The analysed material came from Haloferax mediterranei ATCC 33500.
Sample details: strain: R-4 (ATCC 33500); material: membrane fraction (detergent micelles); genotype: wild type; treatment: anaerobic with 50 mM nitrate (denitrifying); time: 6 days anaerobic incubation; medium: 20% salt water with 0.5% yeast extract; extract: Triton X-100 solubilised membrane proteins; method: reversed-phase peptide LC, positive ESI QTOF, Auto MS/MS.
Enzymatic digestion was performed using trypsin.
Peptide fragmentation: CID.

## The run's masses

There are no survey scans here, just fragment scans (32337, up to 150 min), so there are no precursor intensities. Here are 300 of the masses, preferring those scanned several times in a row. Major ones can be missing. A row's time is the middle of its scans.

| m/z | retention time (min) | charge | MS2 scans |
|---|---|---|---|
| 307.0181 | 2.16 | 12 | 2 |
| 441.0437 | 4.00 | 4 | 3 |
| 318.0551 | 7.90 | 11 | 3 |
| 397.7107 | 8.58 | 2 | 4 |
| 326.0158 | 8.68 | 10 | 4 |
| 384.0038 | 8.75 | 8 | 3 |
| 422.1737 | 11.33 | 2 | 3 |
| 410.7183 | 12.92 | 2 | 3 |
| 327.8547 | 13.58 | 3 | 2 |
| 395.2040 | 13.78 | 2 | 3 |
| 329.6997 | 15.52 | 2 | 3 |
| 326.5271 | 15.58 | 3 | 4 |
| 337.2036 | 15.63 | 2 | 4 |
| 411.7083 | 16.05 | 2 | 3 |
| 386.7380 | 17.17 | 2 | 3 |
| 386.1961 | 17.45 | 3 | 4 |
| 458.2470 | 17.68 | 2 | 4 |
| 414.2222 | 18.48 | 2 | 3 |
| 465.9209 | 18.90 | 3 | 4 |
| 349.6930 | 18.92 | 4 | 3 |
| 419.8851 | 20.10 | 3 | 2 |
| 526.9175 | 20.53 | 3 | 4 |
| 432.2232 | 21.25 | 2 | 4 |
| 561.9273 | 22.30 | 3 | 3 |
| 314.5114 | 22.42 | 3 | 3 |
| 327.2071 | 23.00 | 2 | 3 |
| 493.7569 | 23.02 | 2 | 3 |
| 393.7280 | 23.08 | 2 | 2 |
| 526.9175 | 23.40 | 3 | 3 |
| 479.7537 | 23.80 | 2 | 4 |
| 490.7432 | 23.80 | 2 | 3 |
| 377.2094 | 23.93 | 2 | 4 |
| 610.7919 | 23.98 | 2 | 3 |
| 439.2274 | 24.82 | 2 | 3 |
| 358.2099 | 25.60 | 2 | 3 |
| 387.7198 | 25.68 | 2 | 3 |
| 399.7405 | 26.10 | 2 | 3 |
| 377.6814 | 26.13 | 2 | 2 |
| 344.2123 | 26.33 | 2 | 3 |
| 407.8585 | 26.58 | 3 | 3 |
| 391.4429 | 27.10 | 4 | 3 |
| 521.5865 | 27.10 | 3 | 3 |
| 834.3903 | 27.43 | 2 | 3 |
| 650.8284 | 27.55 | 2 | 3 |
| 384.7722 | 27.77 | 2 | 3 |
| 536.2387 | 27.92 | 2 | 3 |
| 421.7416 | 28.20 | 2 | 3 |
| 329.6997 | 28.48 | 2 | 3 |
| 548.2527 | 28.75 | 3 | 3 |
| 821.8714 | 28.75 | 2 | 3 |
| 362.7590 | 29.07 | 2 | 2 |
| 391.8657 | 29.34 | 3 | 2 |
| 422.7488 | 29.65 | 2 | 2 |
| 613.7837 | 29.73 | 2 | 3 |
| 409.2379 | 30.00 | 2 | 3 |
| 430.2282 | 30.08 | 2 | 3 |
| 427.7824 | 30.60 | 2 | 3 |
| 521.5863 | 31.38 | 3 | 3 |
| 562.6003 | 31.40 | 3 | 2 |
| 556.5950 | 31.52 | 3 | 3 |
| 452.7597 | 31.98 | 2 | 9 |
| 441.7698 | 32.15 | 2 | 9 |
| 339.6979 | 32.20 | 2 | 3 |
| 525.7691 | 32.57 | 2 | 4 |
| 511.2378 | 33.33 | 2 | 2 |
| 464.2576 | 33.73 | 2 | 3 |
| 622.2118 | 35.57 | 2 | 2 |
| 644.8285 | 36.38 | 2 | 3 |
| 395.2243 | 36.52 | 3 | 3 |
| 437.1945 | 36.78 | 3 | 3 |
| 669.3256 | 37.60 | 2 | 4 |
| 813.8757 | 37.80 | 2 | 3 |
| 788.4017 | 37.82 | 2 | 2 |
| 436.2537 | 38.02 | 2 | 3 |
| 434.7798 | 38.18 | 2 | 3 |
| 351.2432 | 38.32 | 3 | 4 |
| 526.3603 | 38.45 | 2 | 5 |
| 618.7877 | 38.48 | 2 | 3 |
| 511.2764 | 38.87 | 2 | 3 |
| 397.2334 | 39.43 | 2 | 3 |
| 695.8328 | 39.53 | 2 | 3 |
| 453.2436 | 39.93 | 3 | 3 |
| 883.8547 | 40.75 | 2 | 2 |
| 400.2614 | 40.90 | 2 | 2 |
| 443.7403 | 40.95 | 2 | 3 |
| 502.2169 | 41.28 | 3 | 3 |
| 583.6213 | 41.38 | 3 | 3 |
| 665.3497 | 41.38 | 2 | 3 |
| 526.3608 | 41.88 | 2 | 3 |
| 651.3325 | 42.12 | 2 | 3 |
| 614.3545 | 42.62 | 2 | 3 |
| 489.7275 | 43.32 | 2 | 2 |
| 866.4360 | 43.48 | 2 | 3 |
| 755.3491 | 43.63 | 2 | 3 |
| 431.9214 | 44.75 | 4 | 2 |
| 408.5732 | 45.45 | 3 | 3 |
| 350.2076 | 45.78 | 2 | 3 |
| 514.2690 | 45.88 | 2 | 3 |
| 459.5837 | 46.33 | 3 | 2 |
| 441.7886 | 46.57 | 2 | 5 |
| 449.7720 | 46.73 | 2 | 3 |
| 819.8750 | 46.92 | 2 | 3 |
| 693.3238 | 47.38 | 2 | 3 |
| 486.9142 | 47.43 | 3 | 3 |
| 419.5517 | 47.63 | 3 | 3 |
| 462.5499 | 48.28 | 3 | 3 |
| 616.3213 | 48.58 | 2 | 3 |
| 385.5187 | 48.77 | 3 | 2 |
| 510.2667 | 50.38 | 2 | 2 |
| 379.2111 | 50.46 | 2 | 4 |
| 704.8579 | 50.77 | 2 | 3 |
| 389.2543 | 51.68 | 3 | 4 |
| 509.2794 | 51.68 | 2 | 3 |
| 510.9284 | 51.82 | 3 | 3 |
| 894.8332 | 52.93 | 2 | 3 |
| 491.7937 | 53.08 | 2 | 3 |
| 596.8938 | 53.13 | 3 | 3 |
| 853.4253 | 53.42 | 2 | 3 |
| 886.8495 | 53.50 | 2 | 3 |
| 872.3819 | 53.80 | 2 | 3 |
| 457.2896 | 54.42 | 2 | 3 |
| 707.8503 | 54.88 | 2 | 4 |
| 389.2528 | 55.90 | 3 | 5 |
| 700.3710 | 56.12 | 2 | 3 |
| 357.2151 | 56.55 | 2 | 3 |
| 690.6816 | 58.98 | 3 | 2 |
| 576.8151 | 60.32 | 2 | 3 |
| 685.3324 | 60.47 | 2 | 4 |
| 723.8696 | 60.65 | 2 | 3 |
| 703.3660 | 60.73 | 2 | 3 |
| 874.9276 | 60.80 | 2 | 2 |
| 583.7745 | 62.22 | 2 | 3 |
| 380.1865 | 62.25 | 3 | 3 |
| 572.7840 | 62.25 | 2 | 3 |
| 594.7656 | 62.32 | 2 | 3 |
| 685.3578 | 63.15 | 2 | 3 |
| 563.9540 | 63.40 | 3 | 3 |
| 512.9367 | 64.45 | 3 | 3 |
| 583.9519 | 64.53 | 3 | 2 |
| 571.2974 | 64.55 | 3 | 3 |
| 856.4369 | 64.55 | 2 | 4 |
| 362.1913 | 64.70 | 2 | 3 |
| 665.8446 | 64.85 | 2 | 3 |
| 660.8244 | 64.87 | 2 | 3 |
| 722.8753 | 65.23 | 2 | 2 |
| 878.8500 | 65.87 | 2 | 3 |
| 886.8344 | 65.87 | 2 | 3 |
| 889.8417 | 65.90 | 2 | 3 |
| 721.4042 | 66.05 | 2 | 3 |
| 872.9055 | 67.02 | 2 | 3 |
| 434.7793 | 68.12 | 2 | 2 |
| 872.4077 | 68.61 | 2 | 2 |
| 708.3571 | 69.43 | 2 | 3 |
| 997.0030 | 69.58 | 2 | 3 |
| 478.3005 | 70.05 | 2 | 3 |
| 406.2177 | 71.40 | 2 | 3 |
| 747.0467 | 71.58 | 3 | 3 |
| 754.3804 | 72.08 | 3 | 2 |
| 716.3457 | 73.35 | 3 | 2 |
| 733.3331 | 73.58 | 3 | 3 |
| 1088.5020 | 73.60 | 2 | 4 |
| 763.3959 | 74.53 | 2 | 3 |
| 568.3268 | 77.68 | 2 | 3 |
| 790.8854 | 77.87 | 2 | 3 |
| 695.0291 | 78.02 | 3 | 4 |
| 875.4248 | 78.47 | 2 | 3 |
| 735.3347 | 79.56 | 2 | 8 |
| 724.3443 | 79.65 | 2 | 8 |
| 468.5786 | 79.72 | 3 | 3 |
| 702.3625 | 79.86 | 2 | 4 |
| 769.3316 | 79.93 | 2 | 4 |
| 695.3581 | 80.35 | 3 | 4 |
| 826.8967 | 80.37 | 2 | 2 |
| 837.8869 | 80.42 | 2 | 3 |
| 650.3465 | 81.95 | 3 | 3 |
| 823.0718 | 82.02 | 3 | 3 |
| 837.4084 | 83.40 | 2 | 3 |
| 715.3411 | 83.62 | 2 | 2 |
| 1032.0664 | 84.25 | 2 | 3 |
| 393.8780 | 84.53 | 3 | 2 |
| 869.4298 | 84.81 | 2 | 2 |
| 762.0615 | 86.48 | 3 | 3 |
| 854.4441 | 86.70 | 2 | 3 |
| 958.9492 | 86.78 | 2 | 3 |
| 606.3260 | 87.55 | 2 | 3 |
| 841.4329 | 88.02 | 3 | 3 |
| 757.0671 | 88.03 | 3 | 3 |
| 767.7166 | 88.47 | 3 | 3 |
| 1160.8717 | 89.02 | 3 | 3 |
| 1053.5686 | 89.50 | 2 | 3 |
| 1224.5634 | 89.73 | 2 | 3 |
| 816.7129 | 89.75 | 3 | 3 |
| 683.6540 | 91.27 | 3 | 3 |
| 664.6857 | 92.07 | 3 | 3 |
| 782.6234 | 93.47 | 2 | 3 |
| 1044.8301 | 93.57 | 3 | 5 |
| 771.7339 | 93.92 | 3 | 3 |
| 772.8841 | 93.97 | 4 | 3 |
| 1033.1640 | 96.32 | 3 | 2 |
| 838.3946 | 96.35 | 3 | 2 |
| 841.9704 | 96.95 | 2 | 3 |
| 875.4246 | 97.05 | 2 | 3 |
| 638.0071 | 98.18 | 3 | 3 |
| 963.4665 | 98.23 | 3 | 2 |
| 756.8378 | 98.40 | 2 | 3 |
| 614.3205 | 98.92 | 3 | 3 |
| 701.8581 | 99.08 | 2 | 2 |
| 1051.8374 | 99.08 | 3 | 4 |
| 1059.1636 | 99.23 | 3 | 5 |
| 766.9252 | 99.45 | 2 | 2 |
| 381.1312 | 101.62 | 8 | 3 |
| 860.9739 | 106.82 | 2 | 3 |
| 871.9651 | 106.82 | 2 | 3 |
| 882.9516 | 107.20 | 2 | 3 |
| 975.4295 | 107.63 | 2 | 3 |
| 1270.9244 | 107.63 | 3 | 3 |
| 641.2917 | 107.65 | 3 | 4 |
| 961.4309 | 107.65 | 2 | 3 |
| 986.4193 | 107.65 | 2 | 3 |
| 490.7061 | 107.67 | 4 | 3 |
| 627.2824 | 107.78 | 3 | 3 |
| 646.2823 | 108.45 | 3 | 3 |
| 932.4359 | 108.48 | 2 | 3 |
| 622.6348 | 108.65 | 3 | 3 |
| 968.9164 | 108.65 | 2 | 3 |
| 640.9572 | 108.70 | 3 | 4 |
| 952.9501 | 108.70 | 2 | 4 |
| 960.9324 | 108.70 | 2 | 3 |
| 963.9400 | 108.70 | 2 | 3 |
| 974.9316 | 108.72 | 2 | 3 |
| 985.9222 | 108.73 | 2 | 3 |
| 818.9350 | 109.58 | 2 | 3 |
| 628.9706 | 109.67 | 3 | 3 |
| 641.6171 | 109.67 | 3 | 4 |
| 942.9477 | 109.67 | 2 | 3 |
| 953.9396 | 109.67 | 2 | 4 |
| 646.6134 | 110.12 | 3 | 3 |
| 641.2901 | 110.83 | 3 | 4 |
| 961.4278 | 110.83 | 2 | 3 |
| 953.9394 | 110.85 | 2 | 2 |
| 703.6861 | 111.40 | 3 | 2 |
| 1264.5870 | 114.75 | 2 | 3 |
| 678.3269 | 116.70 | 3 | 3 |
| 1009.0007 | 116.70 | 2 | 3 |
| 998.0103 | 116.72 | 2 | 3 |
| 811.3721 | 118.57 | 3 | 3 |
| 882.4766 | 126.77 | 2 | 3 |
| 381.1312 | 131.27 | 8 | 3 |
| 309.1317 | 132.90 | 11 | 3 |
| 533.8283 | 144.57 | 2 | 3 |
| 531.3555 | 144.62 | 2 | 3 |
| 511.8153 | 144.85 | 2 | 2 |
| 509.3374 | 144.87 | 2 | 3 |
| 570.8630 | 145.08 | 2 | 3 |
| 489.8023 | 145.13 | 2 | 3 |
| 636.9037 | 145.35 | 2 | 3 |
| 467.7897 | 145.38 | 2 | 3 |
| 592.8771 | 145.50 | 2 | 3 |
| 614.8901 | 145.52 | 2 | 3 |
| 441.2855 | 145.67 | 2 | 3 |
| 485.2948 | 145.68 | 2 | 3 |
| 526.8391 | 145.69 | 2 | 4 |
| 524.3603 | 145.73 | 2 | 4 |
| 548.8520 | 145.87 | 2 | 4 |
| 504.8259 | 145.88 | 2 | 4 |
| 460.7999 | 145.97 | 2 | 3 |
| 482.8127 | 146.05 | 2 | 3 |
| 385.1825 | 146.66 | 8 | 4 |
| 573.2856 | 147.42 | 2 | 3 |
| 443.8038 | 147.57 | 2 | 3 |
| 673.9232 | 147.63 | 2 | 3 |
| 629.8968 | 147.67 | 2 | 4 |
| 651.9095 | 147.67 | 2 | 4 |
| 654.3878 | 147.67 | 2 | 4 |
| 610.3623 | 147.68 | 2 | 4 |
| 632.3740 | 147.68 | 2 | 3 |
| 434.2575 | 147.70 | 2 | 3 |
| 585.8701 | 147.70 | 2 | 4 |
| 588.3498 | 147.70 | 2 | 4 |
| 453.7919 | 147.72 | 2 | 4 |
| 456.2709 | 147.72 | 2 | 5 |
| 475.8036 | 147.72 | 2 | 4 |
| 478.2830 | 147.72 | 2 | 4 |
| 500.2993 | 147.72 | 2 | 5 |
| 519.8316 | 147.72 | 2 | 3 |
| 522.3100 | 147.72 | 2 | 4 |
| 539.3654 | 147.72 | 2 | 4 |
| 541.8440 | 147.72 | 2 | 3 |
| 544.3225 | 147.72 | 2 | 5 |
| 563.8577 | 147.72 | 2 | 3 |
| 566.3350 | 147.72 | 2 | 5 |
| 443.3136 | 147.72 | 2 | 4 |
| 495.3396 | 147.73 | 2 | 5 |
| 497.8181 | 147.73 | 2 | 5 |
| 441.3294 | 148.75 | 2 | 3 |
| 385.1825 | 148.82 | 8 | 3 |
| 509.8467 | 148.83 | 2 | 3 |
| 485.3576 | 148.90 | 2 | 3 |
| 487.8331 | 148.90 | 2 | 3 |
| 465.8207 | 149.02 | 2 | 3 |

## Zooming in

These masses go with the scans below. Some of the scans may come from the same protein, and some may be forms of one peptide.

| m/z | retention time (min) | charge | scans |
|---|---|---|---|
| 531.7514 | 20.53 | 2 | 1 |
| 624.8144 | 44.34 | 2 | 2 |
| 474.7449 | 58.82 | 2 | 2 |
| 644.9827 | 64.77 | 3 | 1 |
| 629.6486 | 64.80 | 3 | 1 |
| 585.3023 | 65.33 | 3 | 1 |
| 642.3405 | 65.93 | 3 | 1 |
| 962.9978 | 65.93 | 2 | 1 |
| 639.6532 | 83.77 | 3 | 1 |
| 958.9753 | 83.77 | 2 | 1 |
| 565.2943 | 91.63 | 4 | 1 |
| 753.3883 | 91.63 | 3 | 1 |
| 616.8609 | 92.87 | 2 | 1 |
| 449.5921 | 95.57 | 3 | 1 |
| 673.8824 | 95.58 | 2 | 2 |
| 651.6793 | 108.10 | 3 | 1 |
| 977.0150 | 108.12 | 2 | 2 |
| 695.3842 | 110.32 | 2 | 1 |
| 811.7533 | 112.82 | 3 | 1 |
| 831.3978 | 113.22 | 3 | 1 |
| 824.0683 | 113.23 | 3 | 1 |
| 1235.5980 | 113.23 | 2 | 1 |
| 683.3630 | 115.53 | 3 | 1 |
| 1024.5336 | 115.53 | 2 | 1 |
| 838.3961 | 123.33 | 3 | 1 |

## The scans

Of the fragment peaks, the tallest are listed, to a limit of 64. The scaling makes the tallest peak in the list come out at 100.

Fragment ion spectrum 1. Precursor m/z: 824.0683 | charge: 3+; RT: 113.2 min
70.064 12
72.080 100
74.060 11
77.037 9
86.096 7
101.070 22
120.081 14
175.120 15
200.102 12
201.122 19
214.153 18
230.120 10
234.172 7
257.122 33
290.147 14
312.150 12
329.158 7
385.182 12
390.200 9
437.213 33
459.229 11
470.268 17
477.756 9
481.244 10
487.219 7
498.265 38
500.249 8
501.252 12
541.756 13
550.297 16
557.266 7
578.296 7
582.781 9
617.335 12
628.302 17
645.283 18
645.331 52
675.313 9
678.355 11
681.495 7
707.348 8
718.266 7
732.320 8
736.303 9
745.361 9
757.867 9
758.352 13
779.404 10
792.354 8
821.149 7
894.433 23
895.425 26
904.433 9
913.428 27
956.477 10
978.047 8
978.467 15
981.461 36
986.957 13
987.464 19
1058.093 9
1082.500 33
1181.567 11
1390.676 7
Fragment ions: 72.08 (V immonium), 645.33 (b6), 498.27 (b5), 981.46 (y8), 257.12 (b3), 1082.50 (y9), 437.21 (y3), 913.43 (y16++), 894.43 (y7), 101.07 (a2), 201.12 (int VT), 987.46 (y17++ 13C), 645.28 (int PDVFGE), 628.30 (b6-NH3), 470.27 (a5), 550.30 (y4), 978.47 (y17-NH3++), 175.12 (y1), 290.15 (y2), 120.08 (F immonium), 541.76 (y9++), 986.96 (y17++), 617.34 (a6), 385.18 (b4), 200.10 (int AQ), 70.06 (P immonium), 678.36 (y5), 1181.57 (y10), 74.06 (T immonium), 779.40 (y6), 481.24 (b5-NH3), 956.48 (b9), 390.20 (y6++), 904.43 (y16-H2O++), 582.78 (y10-NH3++), 675.31 (y12-H2O++), 757.87 (y13++), 86.10 (L/I immonium)
Best candidate: GAQQLFPDVFGEVTSDTQLFDR, high
Source protein: Fe3+-hydroxamate ABC transporter substrate-binding protein (HFX_1529, I3R4S6)

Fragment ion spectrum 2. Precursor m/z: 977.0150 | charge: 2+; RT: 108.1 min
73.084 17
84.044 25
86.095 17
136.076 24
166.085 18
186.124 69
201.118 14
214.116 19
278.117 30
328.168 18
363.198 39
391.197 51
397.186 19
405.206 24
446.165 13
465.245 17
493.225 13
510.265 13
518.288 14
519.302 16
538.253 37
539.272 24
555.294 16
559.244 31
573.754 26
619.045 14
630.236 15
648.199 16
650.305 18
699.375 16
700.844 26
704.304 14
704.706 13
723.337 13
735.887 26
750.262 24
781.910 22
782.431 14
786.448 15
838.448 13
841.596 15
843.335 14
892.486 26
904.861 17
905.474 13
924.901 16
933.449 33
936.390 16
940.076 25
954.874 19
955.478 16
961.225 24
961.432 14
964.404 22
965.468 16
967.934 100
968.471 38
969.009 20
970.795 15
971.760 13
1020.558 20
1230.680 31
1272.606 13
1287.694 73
Fragment ions: 1287.69 (y11), 391.20 (b4), 363.20 (a4), 538.25 (b5), 1230.68 (y10), 278.12 (b3), 892.49 (y7), 84.04 (E-H2O immonium), 405.21 (y3), 136.08 (Y immonium), 781.91 (y13++), 1020.56 (y8), 86.10 (L/I immonium), 699.38 (y12-H2O++), 518.29 (y4), 510.27 (a5), 723.34 (b7), 838.45 (y14++)
Best candidate: GGYLFQGPIQNLFLTER, high
Source protein: Fe3+-hydroxamate ABC transporter substrate-binding protein (HFX_1529, I3R4S6)

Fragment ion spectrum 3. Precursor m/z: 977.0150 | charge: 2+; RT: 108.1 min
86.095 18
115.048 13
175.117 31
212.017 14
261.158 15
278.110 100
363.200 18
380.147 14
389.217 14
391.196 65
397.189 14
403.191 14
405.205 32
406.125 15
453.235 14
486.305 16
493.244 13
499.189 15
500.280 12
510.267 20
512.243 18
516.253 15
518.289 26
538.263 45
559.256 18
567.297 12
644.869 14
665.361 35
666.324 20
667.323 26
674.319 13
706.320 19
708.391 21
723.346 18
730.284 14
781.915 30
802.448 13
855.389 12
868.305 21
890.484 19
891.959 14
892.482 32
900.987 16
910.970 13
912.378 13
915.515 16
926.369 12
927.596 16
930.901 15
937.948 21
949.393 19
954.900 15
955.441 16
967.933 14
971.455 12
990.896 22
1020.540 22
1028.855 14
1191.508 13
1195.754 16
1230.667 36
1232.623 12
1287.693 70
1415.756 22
The same precursor as scan 2 and at about the same time. The peaks in common include that scan's b7, y3, y4, y7, y8, y10, y11 and y13++.
Fragment ions: 278.11 (b3), 1287.69 (y11), 391.20 (b4), 538.26 (b5), 1230.67 (y10), 665.36 (y5), 405.21 (y3), 892.48 (y7), 175.12 (y1), 781.92 (y13++), 518.29 (y4), 1020.54 (y8), 1415.76 (y12), 708.39 (y12++), 510.27 (a5), 666.32 (b6), 706.32 (b7-NH3), 723.35 (b7), 86.10 (L/I immonium), 363.20 (a4), 261.16 (int LF), 389.22 (int LFQ), 910.97 (y15-H2O++), 115.05 (b2), 500.28 (y4-H2O)
Best candidate: GGYLFQGPIQNLFLTER, high
Source protein: Fe3+-hydroxamate ABC transporter substrate-binding protein (HFX_1529, I3R4S6)

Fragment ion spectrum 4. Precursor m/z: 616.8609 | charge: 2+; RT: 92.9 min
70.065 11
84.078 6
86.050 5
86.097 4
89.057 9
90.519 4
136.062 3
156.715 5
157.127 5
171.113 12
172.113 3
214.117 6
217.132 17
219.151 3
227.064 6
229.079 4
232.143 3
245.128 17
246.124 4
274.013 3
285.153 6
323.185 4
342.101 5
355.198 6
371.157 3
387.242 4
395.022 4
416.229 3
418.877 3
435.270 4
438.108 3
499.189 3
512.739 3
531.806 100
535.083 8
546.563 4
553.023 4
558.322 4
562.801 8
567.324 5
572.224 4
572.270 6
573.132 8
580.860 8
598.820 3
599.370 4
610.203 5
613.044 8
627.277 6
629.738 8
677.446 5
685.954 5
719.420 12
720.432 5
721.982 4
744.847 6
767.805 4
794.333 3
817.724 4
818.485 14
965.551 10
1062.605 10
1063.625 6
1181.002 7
Fragment ions: 531.81 (y9++), 818.49 (y7), 719.42 (y6), 171.11 (b2), 70.07 (P immonium), 1062.61 (y9), 965.55 (y8), 285.15 (int GNL), 567.32 (y10++), 86.10 (L/I immonium), 435.27 (y3), 323.19 (y5-NH3++)
Best candidate: VAPFVGNLIFR, high
Source protein: Fe3+-hydroxamate ABC transporter substrate-binding protein (HFX_1529, I3R4S6)

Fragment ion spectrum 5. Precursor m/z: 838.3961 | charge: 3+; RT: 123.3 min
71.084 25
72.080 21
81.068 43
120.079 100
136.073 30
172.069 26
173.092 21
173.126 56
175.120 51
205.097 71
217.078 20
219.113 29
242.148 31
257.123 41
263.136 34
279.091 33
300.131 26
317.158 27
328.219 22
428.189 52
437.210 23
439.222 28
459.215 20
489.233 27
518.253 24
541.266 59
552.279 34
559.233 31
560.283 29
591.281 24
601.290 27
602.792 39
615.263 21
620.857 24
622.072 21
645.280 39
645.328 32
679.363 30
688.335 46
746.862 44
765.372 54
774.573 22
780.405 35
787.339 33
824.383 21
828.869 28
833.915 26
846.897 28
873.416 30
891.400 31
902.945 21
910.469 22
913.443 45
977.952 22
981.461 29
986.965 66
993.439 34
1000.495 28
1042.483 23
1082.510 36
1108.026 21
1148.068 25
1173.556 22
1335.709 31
Fragment ions: 120.08 (F immonium), 986.97 (y17++), 541.27 (b5), 428.19 (b4), 175.12 (y1), 688.34 (b6), 913.44 (y16++), 1082.51 (y9), 981.46 (y8), 219.11 (y3++), 300.13 (b3), 172.07 (b2), 437.21 (y3), 977.95 (y17-H2O++), 72.08 (V immonium)
Best candidate: [Carbamyl]-GAQQLFPDVFGEVTSDTQLFDR, low
Source protein: Fe3+-hydroxamate ABC transporter substrate-binding protein (HFX_1529, I3R4S6), if the peptide is right

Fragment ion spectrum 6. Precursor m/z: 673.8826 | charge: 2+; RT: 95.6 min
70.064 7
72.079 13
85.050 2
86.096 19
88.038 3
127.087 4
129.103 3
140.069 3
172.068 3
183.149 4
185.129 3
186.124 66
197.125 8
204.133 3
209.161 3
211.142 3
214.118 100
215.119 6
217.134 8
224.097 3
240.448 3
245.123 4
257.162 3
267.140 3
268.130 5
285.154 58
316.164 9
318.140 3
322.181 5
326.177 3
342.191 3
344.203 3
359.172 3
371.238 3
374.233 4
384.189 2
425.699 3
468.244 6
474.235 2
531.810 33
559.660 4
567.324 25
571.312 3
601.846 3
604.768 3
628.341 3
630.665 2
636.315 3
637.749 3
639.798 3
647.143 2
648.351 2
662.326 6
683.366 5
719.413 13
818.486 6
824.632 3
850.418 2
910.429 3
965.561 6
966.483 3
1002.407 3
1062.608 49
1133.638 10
Relative to scan 4, this peptide measures about 114.04 Da heavier. Shared peaks include that scan's y6, y7, y8, y9, y9++ and y10++. Shifted by that mass: that scan's b2 to 285.15 (b3 here).
Fragment ions: 214.12 (b2), 186.12 (a2), 285.15 (b3), 1062.61 (y9), 531.81 (y9++), 567.32 (y10++), 86.10 (L/I immonium), 72.08 (V immonium), 719.41 (y6), 1133.64 (y10), 316.16 (int APF), 70.06 (P immonium), 965.56 (y8), 818.49 (y7), 268.13 (b3-NH3), 322.18 (y2), 257.16 (a3), 628.34 (b6), 267.14 (b3-H2O)
Best candidate: NVAPFVGNLIFR, high
Source protein: Fe3+-hydroxamate ABC transporter substrate-binding protein (HFX_1529, I3R4S6)

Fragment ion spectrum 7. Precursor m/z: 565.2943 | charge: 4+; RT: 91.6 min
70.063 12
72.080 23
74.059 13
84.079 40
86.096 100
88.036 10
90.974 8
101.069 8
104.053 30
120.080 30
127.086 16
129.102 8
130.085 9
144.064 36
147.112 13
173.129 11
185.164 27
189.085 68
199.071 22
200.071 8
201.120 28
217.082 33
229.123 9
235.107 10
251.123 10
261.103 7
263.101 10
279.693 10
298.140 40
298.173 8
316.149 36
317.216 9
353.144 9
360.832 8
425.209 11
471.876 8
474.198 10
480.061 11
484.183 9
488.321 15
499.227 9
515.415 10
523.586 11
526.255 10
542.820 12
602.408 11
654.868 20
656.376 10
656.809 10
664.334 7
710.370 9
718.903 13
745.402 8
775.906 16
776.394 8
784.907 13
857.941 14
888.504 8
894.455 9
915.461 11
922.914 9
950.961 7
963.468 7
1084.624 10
Fragment ions: 86.10 (L/I immonium), 189.09 (a2), 84.08 (K-NH3 immonium), 298.14 (b3-H2O), 316.15 (b3), 217.08 (b2), 120.08 (F immonium), 104.05 (M immonium), 72.08 (V immonium), 199.07 (b2-H2O), 654.87 (y12++), 775.91 (y14-NH3++), 488.32 (y4), 857.94 (y15++), 147.11 (y1), 718.90 (y13++), 74.06 (y1++), 70.06 (P immonium), 542.82 (y10++), 915.46 (y16++), 263.10 (int DF), 235.11 (int DF-CO), 1084.62 (y10), 526.26 (b5-H2O), 317.22 (y3), 130.09 (y1-NH3), 710.37 (y13-NH3++), 129.10 (y1-H2O), 888.50 (y8)
Best candidate: DTVLDFMQSHPVASELK[Carbamyl]AVK, fairly high
Source protein: Fe3+-hydroxamate ABC transporter substrate-binding protein (HFX_1529, I3R4S6)

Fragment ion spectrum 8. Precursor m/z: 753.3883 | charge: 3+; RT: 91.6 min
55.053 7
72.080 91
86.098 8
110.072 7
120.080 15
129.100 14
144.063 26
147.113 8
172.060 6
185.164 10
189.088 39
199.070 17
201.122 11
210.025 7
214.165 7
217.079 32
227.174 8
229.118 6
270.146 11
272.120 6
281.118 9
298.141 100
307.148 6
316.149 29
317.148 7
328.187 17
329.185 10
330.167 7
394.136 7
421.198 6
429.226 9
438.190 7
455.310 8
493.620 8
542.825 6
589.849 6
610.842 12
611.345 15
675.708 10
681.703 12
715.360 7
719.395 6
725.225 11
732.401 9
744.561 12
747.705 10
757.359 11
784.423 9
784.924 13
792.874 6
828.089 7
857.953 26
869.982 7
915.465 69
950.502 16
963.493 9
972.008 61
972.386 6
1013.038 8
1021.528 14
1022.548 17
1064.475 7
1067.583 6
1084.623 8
Same neutral mass and time as scan 7, whose b2, b3, y10, y10++, y15++ and y16++ recur. So it is probably the same peptide, although on its own this scan gives no match.
Fragment ions: nothing assigned
Best candidate: unknown

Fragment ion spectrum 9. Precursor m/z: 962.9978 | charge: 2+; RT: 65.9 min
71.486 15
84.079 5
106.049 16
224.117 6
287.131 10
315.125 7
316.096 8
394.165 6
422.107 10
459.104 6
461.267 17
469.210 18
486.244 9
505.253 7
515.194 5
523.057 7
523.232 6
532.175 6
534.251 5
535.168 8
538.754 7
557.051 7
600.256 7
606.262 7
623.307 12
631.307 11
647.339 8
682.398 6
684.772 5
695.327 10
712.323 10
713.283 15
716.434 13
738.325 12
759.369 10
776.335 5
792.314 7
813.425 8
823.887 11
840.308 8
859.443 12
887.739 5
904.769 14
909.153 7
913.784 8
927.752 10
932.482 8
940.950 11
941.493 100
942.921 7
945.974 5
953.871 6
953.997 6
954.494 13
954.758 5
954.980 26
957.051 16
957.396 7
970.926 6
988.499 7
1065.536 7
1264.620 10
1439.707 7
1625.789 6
Fragment ions: 461.27 (y5), 716.43 (y8), 954.49 (precursor-NH3++), 623.31 (b4), 738.33 (b5), 486.24 (b3), 813.43 (y16++), 954.00 (precursor-H2O++), 84.08 (K-NH3 immonium)
Best candidate: K[Carbamyl]QWHDLGVSDALAGTGVK, low
Source protein: Fe3+-hydroxamate ABC transporter substrate-binding protein (HFX_1529, I3R4S6), if the peptide is right

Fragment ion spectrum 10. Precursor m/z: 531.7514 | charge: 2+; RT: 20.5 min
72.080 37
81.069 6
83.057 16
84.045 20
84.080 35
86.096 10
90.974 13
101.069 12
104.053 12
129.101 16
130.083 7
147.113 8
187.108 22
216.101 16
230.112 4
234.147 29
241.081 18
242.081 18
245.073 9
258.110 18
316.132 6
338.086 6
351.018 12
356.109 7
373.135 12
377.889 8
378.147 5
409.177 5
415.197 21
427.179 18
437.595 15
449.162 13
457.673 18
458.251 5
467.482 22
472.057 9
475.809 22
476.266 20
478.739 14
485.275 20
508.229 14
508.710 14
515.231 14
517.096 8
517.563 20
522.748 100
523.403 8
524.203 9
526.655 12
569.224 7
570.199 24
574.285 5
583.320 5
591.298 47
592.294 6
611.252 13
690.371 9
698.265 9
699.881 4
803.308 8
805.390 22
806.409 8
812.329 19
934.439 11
Fragment ions: 522.75 (precursor-H2O++), 591.30 (y5), 72.08 (V immonium), 84.08 (K-NH3 immonium), 234.15 (y2), 570.20 (b5-NH3), 805.39 (y7), 476.27 (y4), 84.05 (E-H2O immonium), 812.33 (b7-NH3), 258.11 (b2), 241.08 (b2-NH3), 129.10 (y1-H2O), 373.14 (b3), 934.44 (y8), 86.10 (L/I immonium), 690.37 (y6), 698.27 (b6-H2O), 147.11 (y1), 356.11 (b3-NH3), 569.22 (b5-H2O), 230.11 (a2)
Best candidate: QEDVDEISK, high
Source protein: Fe3+-hydroxamate ABC transporter substrate-binding protein (HFX_1529, I3R4S6)

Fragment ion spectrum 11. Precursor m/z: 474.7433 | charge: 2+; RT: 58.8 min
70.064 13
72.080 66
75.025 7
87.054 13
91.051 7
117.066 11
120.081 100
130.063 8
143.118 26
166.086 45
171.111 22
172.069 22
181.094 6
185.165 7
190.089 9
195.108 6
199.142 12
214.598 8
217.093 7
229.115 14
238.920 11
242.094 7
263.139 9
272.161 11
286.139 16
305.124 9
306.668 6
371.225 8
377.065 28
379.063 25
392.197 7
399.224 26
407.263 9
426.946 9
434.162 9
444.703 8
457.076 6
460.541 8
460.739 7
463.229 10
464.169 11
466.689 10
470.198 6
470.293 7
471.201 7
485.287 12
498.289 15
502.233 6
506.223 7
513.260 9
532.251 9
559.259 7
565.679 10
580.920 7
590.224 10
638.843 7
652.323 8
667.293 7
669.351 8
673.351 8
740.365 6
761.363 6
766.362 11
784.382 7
Fragment ions: 120.08 (F immonium), 72.08 (V immonium), 166.09 (y1), 399.22 (b4), 143.12 (a2), 171.11 (b2), 286.14 (b3), 498.29 (b5), 229.12 (int DI), 87.05 (N immonium), 766.36 (b8-NH3), 434.16 (y4-NH3), 652.32 (b7-NH3), 371.23 (a4), 669.35 (b7), 470.29 (a5)
Best candidate: VADIVNGNF, high
Source protein: Fe3+-hydroxamate ABC transporter substrate-binding protein (HFX_1529, I3R4S6)

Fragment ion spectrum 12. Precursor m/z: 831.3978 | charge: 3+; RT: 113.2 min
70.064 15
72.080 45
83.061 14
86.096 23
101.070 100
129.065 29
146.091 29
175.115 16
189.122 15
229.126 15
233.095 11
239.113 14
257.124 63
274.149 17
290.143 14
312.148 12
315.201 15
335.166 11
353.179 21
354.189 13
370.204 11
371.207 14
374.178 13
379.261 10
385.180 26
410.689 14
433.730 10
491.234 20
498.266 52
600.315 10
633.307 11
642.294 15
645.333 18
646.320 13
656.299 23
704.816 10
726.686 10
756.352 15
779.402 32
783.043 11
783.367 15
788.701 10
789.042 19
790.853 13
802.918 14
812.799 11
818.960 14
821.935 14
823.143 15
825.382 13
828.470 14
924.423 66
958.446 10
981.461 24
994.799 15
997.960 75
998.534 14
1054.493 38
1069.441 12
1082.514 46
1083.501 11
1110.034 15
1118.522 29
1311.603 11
Fragment ions: 101.07 (a2), 997.96 (y17++), 924.42 (y16++), 257.12 (b3), 498.27 (b5), 1082.51 (y9), 72.08 (V immonium), 1054.49 (y18++), 779.40 (y6), 1118.52 (y19++), 129.07 (b2), 385.18 (b4), 981.46 (y8), 86.10 (L/I immonium), 491.23 (y8++), 789.04 (y20+++ 13C), 645.33 (b6), 70.06 (P immonium), 229.13 (a3), 239.11 (b3-H2O), 290.14 (y2), 825.38 (precursor-H2O+++), 1311.60 (b12), 788.70 (y20+++)
Best candidate: GAQQLFPDVFGEVTSDTQLFDR, carrying a sodium ion in place of a proton (+21.982 Da) at an undetermined site, low
Source protein: Fe3+-hydroxamate ABC transporter substrate-binding protein (HFX_1529, I3R4S6), if the peptide is right

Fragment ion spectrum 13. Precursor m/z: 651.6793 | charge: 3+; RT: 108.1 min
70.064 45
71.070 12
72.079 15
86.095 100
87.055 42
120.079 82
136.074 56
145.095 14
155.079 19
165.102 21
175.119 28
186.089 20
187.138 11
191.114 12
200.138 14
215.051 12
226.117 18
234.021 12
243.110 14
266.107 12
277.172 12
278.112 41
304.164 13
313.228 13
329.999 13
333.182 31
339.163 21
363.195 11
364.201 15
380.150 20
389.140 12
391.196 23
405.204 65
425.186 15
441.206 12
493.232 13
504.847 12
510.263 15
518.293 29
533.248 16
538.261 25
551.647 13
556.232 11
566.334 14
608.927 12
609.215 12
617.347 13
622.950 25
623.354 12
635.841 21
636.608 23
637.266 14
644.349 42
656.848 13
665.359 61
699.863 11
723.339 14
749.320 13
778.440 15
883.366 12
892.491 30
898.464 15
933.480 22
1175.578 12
The same neutral mass as scan 2, in a different charge state and at about the same time. Recurring here: scan 2's b3, b4, b5, b7, y3, y4 and y7.
Fragment ions: 86.10 (L/I immonium), 120.08 (F immonium), 405.20 (y3), 665.36 (y5), 136.07 (Y immonium), 70.06 (P immonium), 87.06 (a2), 644.35 (y11++), 278.11 (b3), 333.18 (y5++), 892.49 (y7), 518.29 (y4), 175.12 (y1), 538.26 (b5), 391.20 (b4), 933.48 (b9), 635.84 (y11-NH3++), 155.08 (int GP), 778.44 (y6), 723.34 (b7), 304.16 (y2), 1175.58 (b11), 699.86 (y12-NH3++)
Best candidate: GGYLFQGPIQNLFLTER, high
Source protein: Fe3+-hydroxamate ABC transporter substrate-binding protein (HFX_1529, I3R4S6)

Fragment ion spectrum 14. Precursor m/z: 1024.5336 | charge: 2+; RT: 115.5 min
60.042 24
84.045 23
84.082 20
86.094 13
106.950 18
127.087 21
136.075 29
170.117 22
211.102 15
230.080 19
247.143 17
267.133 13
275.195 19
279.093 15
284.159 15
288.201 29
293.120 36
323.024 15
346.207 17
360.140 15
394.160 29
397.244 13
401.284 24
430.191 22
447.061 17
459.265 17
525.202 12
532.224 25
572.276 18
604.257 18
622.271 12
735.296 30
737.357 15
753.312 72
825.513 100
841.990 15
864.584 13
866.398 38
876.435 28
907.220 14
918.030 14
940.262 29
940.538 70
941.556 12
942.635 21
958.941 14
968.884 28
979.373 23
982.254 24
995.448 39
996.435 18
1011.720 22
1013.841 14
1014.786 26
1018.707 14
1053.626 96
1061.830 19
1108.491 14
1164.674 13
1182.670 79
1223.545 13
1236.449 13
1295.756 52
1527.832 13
Fragment ions: 825.51 (y7), 1053.63 (y9), 1182.67 (y10), 753.31 (b6), 940.54 (y8), 1295.76 (y11), 995.45 (b8), 866.40 (b7), 735.30 (b6-H2O), 288.20 (y2), 394.16 (int YET), 136.08 (Y immonium), 401.28 (y3), 84.05 (E-H2O immonium), 604.26 (b5-H2O), 86.09 (L/I immonium), 1527.83 (y13), 1164.67 (y10-H2O), 1223.55 (b10), 622.27 (b5), 525.20 (int YETM)
Best candidate: IDYETMLEIDPDVILLR, high
Source protein: Fe3+-hydroxamate ABC transporter substrate-binding protein (HFX_1529, I3R4S6)

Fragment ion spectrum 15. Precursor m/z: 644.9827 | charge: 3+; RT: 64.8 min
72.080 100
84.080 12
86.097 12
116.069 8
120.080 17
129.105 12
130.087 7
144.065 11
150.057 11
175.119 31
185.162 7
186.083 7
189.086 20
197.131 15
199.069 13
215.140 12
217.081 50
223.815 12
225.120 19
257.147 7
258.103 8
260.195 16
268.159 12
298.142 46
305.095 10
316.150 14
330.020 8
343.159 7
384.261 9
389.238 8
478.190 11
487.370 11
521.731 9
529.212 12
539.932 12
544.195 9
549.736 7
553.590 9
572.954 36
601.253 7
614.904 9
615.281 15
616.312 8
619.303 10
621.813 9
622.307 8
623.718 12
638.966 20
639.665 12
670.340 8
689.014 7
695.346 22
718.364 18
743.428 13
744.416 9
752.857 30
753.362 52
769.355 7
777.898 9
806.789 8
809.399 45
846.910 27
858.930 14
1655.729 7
Against scan 7, this peptide measures about 325.22 Da lighter. Recurring here: scan 7's b2 and b3. Moved by the same mass, divided by the ion's charge: that scan's y15++ to 695.35 (y12++ here), y16++ to 752.86 (y13++ here).
Fragment ions: 72.08 (V immonium), 753.36 (y13++ 13C), 217.08 (b2), 298.14 (b3-H2O), 809.40 (y14++), 572.95 (y15+++), 752.86 (y13++), 695.35 (y12++), 189.09 (a2), 120.08 (F immonium), 260.20 (y2), 858.93 (y15++), 316.15 (b3), 199.07 (b2-H2O), 743.43 (y7), 86.10 (L/I immonium), 539.93 (y14+++), 84.08 (K-NH3 immonium), 621.81 (y11++), 389.24 (y3), 1655.73 (b15-H2O), 130.09 (y1-NH3)
Best candidate: DTVLDFM[Oxidation]QSHPVASELK, high
Source protein: Fe3+-hydroxamate ABC transporter substrate-binding protein (HFX_1529, I3R4S6)

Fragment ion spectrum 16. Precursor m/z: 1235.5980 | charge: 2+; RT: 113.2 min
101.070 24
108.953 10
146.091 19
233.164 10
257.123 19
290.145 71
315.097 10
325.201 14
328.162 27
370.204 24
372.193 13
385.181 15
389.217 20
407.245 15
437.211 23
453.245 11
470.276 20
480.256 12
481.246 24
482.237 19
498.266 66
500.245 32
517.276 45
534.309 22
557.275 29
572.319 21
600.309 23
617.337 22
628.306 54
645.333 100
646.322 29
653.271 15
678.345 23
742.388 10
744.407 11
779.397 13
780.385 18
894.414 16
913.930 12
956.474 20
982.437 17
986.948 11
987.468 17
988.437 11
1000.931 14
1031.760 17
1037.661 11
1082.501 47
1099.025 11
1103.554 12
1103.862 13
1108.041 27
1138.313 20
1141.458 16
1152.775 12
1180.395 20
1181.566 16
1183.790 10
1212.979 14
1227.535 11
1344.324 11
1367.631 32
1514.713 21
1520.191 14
Same neutral mass as scan 1, in a different charge state and at about the same time. Shared peaks include that scan's y2, y3, y5, y6, y7, y9, y10 and y17++.
Fragment ions: 645.33 (b6), 290.15 (y2), 498.27 (b5), 628.31 (b6-NH3), 1082.50 (y9), 517.28 (int QQLF), 1367.63 (y12), 328.16 (int AQQ), 481.25 (b5-NH3), 370.20 (int QQL), 101.07 (a2), 678.35 (y5), 437.21 (y3), 617.34 (a6), 1514.71 (y13), 389.22 (int QLF), 956.47 (b9), 257.12 (b3), 894.41 (y7), 1181.57 (y10), 385.18 (b4), 779.40 (y6), 1103.55 (b10), 480.26 (b5-H2O), 1099.03 (y19-NH3++), 986.95 (y17++), 742.39 (b7)
Best candidate: GAQQLFPDVFGEVTSDTQLFDR, high
Source protein: Fe3+-hydroxamate ABC transporter substrate-binding protein (HFX_1529, I3R4S6)

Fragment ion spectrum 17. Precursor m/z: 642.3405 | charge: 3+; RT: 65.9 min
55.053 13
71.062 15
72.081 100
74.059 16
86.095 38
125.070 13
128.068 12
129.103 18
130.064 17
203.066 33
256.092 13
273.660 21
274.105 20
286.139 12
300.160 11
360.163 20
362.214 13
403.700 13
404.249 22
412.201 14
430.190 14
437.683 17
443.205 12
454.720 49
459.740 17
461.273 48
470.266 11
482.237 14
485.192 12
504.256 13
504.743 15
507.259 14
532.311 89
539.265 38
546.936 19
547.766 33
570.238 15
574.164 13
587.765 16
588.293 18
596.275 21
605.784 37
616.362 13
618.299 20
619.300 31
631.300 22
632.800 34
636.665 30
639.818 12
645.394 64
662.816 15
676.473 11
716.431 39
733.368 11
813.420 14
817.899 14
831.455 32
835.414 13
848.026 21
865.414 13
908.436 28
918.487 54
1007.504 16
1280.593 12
Fragment ions: 72.08 (V immonium), 532.31 (y6), 645.39 (y7), 918.49 (y10), 454.72 (b7++), 461.27 (y5), 716.43 (y8), 86.10 (L/I immonium), 539.27 (b9-NH3++), 547.77 (b9++), 203.07 (int SD), 831.46 (y9), 636.67 (precursor-NH3+++), 908.44 (b7), 404.25 (y4), 596.28 (b10-H2O++), 274.11 (int SDA), 129.10 (y1-H2O), 459.74 (y10++), 1007.50 (b8), 74.06 (y1++), 813.42 (y16++), 256.09 (int SDA-H2O), 504.26 (b8++), 1280.59 (b11), 286.14 (int DLG)
Best candidate: K[Carbamyl]QWHDLGVSDALAGTGVK, fairly high
Source protein: Fe3+-hydroxamate ABC transporter substrate-binding protein (HFX_1529, I3R4S6)

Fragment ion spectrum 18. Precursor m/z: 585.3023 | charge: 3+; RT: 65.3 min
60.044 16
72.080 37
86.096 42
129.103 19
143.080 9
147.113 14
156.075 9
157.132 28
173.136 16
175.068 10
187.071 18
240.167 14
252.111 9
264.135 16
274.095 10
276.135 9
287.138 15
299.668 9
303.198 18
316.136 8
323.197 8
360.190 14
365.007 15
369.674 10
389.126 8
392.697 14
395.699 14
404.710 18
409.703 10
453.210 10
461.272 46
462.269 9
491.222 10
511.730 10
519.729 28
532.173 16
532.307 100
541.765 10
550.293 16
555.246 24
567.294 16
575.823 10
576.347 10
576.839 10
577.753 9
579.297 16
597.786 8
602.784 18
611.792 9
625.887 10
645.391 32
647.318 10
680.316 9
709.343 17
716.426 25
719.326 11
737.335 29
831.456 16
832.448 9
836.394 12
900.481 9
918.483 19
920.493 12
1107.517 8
Relative to scan 17, this peptide measures about 171.11 Da lighter. Shared peaks include that scan's y5, y6, y7, y8, y9 and y10. Shifted by that mass: that scan's b7 to 737.34 (b6 here), b8 to 836.39 (b7 here).
Fragment ions: 532.31 (y6), 461.27 (y5), 86.10 (L/I immonium), 72.08 (V immonium), 645.39 (y7), 737.34 (b6), 519.73 (b9++), 716.43 (y8), 555.25 (b10++), 129.10 (y1-H2O), 918.48 (y10), 187.07 (int DA), 602.78 (b11-H2O++), 303.20 (y3), 709.34 (a6), 60.04 (S immonium), 579.30 (precursor-H2O+++), 831.46 (y9), 147.11 (y1), 836.39 (b7), 719.33 (b6-H2O), 409.70 (b7-H2O++), 647.32 (b12++), 453.21 (b8-H2O++), 611.79 (b11++), 900.48 (y10-H2O), 680.32 (b5), 323.20 (y7++)
Best candidate: QWHDLGVSDALAGTGVK, high
Source protein: Fe3+-hydroxamate ABC transporter substrate-binding protein (HFX_1529, I3R4S6)

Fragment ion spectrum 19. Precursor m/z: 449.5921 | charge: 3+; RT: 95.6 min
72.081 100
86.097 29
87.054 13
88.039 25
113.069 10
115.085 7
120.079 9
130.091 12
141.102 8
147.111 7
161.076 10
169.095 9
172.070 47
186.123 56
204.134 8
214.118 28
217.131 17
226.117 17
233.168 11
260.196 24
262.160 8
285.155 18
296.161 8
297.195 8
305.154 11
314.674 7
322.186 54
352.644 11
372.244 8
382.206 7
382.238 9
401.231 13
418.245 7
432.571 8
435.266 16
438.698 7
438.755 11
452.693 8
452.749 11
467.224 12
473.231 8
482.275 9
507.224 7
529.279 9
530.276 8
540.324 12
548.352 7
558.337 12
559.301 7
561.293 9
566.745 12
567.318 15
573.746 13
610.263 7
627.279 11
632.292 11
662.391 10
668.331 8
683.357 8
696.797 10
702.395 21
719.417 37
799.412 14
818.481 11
Same neutral mass as scan 6, in a different charge state and at about the same time. The peaks in common include that scan's b2, b3, y2, y6, y7 and y10++.
Fragment ions: 72.08 (V immonium), 186.12 (a2), 322.19 (y2), 172.07 (int GN), 719.42 (y6), 86.10 (L/I immonium), 214.12 (b2), 702.40 (y6-NH3), 285.16 (b3), 435.27 (y3), 567.32 (y10++), 799.41 (b8), 401.23 (y7-NH3++), 87.05 (a1), 818.48 (y7), 305.15 (y2-NH3), 662.39 (y5), 120.08 (F immonium), 529.28 (b5), 169.10 (int AP), 141.10 (int AP-CO), 668.33 (b7-NH3), 418.25 (y3-NH3), 382.21 (b4), 548.35 (y4)
Best candidate: NVAPFVGNLIFR, high
Source protein: Fe3+-hydroxamate ABC transporter substrate-binding protein (HFX_1529, I3R4S6)

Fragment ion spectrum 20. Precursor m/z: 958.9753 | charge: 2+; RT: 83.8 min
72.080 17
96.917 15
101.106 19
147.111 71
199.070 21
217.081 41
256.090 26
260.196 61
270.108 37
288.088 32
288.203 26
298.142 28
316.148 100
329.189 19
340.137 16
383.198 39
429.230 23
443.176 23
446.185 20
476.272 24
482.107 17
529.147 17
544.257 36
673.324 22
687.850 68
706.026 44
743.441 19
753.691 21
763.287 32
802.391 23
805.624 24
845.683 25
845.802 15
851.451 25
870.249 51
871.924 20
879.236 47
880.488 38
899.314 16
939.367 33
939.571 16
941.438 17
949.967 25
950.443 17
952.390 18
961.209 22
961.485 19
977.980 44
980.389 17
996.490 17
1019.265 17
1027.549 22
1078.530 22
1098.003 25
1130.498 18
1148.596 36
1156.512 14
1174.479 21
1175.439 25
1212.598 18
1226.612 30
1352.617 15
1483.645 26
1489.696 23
Compared with scan 15, the neutral mass is about 15.99 Da lighter. The peaks in common include scan 15's b2, b3, y2 and y7.
Fragment ions: 316.15 (b3), 147.11 (y1), 260.20 (y2), 217.08 (b2), 880.49 (y8), 544.26 (b5), 1226.61 (y11), 298.14 (b3-H2O), 949.97 (precursor-H2O++), 476.27 (y4), 429.23 (b4), 673.32 (b6-H2O), 1078.53 (y10-NH3), 199.07 (b2-H2O), 743.44 (y7), 101.11 (K immonium), 950.44 (b8), 72.08 (V immonium), 1352.62 (b12-H2O), 1156.51 (b10-H2O)
Best candidate: DTVLDFMQSHPVASELK, high
Source protein: Fe3+-hydroxamate ABC transporter substrate-binding protein (HFX_1529, I3R4S6)

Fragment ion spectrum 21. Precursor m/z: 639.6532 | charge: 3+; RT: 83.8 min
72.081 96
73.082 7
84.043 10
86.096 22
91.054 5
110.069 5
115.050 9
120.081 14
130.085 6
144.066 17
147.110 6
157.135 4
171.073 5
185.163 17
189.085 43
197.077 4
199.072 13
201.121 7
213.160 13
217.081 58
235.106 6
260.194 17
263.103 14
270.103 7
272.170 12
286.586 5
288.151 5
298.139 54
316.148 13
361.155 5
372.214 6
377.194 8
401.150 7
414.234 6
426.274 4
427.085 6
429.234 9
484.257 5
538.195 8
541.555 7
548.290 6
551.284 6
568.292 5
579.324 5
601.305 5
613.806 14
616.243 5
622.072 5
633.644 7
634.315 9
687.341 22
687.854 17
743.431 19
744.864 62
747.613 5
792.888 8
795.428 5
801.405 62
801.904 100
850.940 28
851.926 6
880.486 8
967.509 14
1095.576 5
Same neutral mass as scan 20, at another charge and at about the same time. The peaks in common include that scan's b2, b3, b4, y1, y2, y7 and y8.
Fragment ions: 801.90 (y14++ 13C), 72.08 (V immonium), 801.41 (y14++), 744.86 (y13++), 217.08 (b2), 298.14 (b3-H2O), 189.09 (a2), 850.94 (y15++), 687.34 (y12++), 86.10 (L/I immonium), 743.43 (y7), 260.19 (y2), 185.16 (int VL-CO), 263.10 (int DF), 613.81 (y11++), 120.08 (F immonium), 967.51 (y9), 199.07 (b2-H2O), 213.16 (int VL), 316.15 (b3), 84.04 (E-H2O immonium), 429.23 (b4), 792.89 (y14-NH3++), 880.49 (y8), 201.12 (int TV), 633.64 (precursor-H2O+++), 548.29 (y10++), 147.11 (y1), 130.09 (y1-NH3), 235.11 (int DF-CO), 372.21 (y7++), 288.15 (a3), 601.31 (y16+++), 1095.58 (y10), 484.26 (y9++), 110.07 (H immonium)
Best candidate: DTVLDFMQSHPVASELK, high
Source protein: Fe3+-hydroxamate ABC transporter substrate-binding protein (HFX_1529, I3R4S6)

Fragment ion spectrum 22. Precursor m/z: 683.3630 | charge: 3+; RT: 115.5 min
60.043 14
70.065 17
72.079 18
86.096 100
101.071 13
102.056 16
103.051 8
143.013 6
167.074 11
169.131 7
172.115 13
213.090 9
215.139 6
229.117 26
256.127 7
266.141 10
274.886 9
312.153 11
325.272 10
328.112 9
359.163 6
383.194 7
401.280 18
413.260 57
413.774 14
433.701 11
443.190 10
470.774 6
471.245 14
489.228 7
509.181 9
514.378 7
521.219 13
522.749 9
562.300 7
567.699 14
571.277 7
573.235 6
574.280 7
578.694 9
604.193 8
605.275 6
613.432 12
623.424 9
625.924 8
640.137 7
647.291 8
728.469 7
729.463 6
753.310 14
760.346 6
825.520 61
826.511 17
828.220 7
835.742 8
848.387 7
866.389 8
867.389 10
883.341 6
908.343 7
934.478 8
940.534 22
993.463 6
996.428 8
The same neutral mass as scan 14, in a different charge state and at about the same time. The peaks in common include scan 14's b6, b7, y3, y7 and y8.
Fragment ions: 86.10 (L/I immonium), 825.52 (y7), 413.26 (y7++), 229.12 (b2), 940.53 (y8), 401.28 (y3), 72.08 (V immonium), 70.07 (P immonium), 102.06 (E immonium), 753.31 (b6), 471.25 (int LEID), 521.22 (b4), 613.43 (y5), 312.15 (int PDV), 328.11 (int DPD), 509.18 (int DYET), 866.39 (b7), 728.47 (y6), 848.39 (b7-H2O), 514.38 (y4), 470.77 (y8++)
Best candidate: IDYETMLEIDPDVILLR, high
Source protein: Fe3+-hydroxamate ABC transporter substrate-binding protein (HFX_1529, I3R4S6)

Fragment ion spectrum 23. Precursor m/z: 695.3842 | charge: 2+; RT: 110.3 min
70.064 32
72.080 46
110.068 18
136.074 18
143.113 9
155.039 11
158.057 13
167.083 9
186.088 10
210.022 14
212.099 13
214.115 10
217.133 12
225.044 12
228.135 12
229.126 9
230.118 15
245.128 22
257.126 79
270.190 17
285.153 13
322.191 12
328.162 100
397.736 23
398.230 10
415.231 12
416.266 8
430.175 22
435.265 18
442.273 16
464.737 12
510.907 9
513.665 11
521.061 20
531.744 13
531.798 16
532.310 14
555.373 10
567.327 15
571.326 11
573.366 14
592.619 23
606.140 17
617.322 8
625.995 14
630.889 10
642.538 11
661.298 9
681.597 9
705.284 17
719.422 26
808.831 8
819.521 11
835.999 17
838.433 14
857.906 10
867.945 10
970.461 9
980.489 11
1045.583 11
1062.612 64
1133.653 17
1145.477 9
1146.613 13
Relative to scan 19, the neutral mass is about 43.00 Da heavier. Shared peaks include that scan's y2, y3, y6 and y10++. Shifted by that mass: scan 19's b3 to 328.16.
Fragment ions: 328.16 (b3), 257.13 (b2), 1062.61 (y9), 72.08 (V immonium), 70.06 (P immonium), 719.42 (y6), 245.13 (int PF), 435.27 (y3), 1133.65 (y10), 567.33 (y10++), 158.06 (b1), 228.14 (int NL), 217.13 (int PF-CO), 322.19 (y2), 1045.58 (y9-NH3), 229.13 (a2)
Best candidate: [Carbamyl]-NVAPFVGNLIFR, fairly high
Source protein: Fe3+-hydroxamate ABC transporter substrate-binding protein (HFX_1529, I3R4S6)

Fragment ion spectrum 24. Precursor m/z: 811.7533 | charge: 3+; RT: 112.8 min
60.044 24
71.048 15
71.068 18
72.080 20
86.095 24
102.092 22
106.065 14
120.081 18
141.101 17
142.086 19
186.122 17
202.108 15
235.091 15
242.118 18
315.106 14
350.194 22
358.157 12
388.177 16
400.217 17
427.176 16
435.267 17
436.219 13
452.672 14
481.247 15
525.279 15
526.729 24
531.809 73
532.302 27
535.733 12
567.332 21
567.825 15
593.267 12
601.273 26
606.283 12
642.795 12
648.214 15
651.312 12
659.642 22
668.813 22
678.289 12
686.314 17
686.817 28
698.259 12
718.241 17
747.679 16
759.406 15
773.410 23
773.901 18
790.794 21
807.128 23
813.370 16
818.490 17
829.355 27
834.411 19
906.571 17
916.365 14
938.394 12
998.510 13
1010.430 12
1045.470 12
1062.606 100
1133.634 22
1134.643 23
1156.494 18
Fragment ions: 1062.61 (y9), 531.81 (y9++), 829.36 (b7), 601.27 (b10++), 60.04 (S immonium), 86.10 (L/I immonium), 1134.64 (y10 13C), 1133.63 (y10), 567.33 (y10++), 72.08 (V immonium), 120.08 (F immonium), 818.49 (y7), 435.27 (y3), 686.31 (b12++), 698.26 (b6-H2O), 535.73 (b9-NH3++), 358.16 (int DEI)
Best candidate: QEDVDEISK[Carbamyl]NVAPFVGNLIFR, low
Source protein: Fe3+-hydroxamate ABC transporter substrate-binding protein (HFX_1529, I3R4S6), if the peptide is right

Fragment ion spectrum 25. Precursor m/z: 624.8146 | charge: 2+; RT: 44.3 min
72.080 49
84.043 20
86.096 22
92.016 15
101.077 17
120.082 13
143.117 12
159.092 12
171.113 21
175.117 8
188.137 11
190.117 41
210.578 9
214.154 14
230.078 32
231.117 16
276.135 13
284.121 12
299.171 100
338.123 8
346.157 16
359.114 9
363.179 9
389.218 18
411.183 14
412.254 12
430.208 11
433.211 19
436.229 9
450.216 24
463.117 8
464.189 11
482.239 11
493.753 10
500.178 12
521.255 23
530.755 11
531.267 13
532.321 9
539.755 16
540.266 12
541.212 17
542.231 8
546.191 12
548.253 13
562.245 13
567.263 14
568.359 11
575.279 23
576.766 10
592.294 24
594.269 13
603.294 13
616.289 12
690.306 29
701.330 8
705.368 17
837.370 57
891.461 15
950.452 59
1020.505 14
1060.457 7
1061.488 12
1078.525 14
Fragment ions: 299.17 (b3), 950.45 (y7), 837.37 (y6), 72.08 (V immonium), 690.31 (y5), 575.28 (y9++), 86.10 (L/I immonium), 171.11 (b2), 84.04 (E-H2O immonium), 433.21 (y3), 389.22 (int QLF), 539.76 (y8++), 1078.53 (y8), 120.08 (F immonium), 276.14 (int FQ), 562.25 (y4), 616.29 (precursor-NH3++), 412.25 (b4), 143.12 (a2), 1061.49 (y8-NH3), 530.76 (y8-H2O++), 175.12 (y1)
Best candidate: VAQLFQEEER, high
Source protein: Fe3+-hydroxamate ABC transporter substrate-binding protein (HFX_1529, I3R4S6)

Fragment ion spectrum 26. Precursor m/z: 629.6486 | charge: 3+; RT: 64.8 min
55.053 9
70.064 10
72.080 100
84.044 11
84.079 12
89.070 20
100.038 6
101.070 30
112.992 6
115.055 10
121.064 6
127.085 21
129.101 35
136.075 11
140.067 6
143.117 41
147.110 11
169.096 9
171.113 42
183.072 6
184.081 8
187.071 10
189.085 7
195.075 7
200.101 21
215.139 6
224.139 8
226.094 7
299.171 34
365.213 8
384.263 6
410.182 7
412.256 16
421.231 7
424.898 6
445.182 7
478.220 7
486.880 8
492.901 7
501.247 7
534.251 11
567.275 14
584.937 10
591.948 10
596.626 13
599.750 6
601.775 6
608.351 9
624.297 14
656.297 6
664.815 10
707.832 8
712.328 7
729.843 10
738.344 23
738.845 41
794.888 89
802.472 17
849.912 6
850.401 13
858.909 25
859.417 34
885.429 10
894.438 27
Against scan 25, the neutral mass is about 638.31 Da heavier. Recurring here: that scan's b2, b3 and b4. Moved by the same mass, divided by the ion's charge: scan 25's y8++ to 858.91 (y13++ here), y9++ to 894.44 (y14++ here).
Fragment ions: 72.08 (V immonium), 794.89 (y12++), 171.11 (b2), 143.12 (a2), 129.10 (y1-H2O), 859.42 (y13++ 13C), 299.17 (b3), 101.07 (Q immonium), 894.44 (y14++), 858.91 (y13++), 738.34 (y11++), 200.10 (int AQ), 412.26 (b4), 596.63 (y14+++), 850.40 (y13-NH3++), 84.04 (E-H2O immonium), 136.08 (Y immonium), 147.11 (y1), 885.43 (y14-H2O++), 729.84 (y11-NH3++), 664.82 (y10++), 365.21 (y3), 656.30 (y10-NH3++), 849.91 (y13-H2O++), 384.26 (a4)
Best candidate: VAQLFQEEERYEAFK, high
Source protein: Fe3+-hydroxamate ABC transporter substrate-binding protein (HFX_1529, I3R4S6)

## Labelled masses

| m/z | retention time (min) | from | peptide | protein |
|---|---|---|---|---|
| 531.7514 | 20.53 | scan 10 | QEDVDEISK | Fe3+-hydroxamate ABC transporter substrate-binding protein (I3R4S6) |
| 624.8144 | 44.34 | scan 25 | VAQLFQEEER | Fe3+-hydroxamate ABC transporter substrate-binding protein (I3R4S6) |
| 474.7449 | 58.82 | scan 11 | VADIVNGNF | Fe3+-hydroxamate ABC transporter substrate-binding protein (I3R4S6) |
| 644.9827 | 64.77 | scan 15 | DTVLDFM[Oxidation]QSHPVASELK | Fe3+-hydroxamate ABC transporter substrate-binding protein (I3R4S6) |
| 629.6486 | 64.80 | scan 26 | VAQLFQEEERYEAFK | Fe3+-hydroxamate ABC transporter substrate-binding protein (I3R4S6) |
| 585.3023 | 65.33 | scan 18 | QWHDLGVSDALAGTGVK | Fe3+-hydroxamate ABC transporter substrate-binding protein (I3R4S6) |
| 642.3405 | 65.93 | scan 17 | K[Carbamyl]QWHDLGVSDALAGTGVK | Fe3+-hydroxamate ABC transporter substrate-binding protein (I3R4S6) |
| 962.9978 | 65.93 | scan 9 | K[Carbamyl]QWHDLGVSDALAGTGVK (only a guess) | Fe3+-hydroxamate ABC transporter substrate-binding protein (I3R4S6), if the peptide is right |
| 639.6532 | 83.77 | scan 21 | DTVLDFMQSHPVASELK | Fe3+-hydroxamate ABC transporter substrate-binding protein (I3R4S6) |
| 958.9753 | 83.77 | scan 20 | DTVLDFMQSHPVASELK | Fe3+-hydroxamate ABC transporter substrate-binding protein (I3R4S6) |
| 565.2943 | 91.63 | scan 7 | DTVLDFMQSHPVASELK[Carbamyl]AVK | Fe3+-hydroxamate ABC transporter substrate-binding protein (I3R4S6) |
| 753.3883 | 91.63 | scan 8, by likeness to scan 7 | DTVLDFMQSHPVASELK[Carbamyl]AVK | Fe3+-hydroxamate ABC transporter substrate-binding protein (I3R4S6) |
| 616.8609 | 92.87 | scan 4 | VAPFVGNLIFR | Fe3+-hydroxamate ABC transporter substrate-binding protein (I3R4S6) |
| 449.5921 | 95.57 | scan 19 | NVAPFVGNLIFR | Fe3+-hydroxamate ABC transporter substrate-binding protein (I3R4S6) |
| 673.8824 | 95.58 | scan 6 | NVAPFVGNLIFR | Fe3+-hydroxamate ABC transporter substrate-binding protein (I3R4S6) |
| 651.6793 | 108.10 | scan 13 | GGYLFQGPIQNLFLTER | Fe3+-hydroxamate ABC transporter substrate-binding protein (I3R4S6) |
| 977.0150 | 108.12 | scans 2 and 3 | GGYLFQGPIQNLFLTER | Fe3+-hydroxamate ABC transporter substrate-binding protein (I3R4S6) |
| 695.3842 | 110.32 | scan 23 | [Carbamyl]-NVAPFVGNLIFR | Fe3+-hydroxamate ABC transporter substrate-binding protein (I3R4S6) |
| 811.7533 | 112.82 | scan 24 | QEDVDEISK[Carbamyl]NVAPFVGNLIFR (only a guess) | Fe3+-hydroxamate ABC transporter substrate-binding protein (I3R4S6), if the peptide is right |
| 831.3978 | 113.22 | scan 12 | GAQQLFPDVFGEVTSDTQLFDR with a sodium ion in place of a proton (+21.982 Da) (unlocalised) (only a guess) | Fe3+-hydroxamate ABC transporter substrate-binding protein (I3R4S6), if the peptide is right |
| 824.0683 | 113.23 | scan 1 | GAQQLFPDVFGEVTSDTQLFDR | Fe3+-hydroxamate ABC transporter substrate-binding protein (I3R4S6) |
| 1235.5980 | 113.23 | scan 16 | GAQQLFPDVFGEVTSDTQLFDR | Fe3+-hydroxamate ABC transporter substrate-binding protein (I3R4S6) |
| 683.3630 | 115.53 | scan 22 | IDYETMLEIDPDVILLR | Fe3+-hydroxamate ABC transporter substrate-binding protein (I3R4S6) |
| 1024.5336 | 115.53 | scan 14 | IDYETMLEIDPDVILLR | Fe3+-hydroxamate ABC transporter substrate-binding protein (I3R4S6) |
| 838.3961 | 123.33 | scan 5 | [Carbamyl]-GAQQLFPDVFGEVTSDTQLFDR (only a guess) | Fe3+-hydroxamate ABC transporter substrate-binding protein (I3R4S6), if the peptide is right |

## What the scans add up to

- Scans 1, 2, 3, 4, 6, 7, 10, 11, 13, 14, 15, 16, 17, 18, 19, 20, 21, 22, 23, 25 and 26: 13 peptides of Fe3+-hydroxamate ABC transporter substrate-binding protein (HFX_1529, I3R4S6). These scans cover residues 174-194, 214-228, 277-294, 304-320, 332-351, 358-396 and 399-407 of its 407 residues. Scans 5, 9, 12 and 24 may belong here too.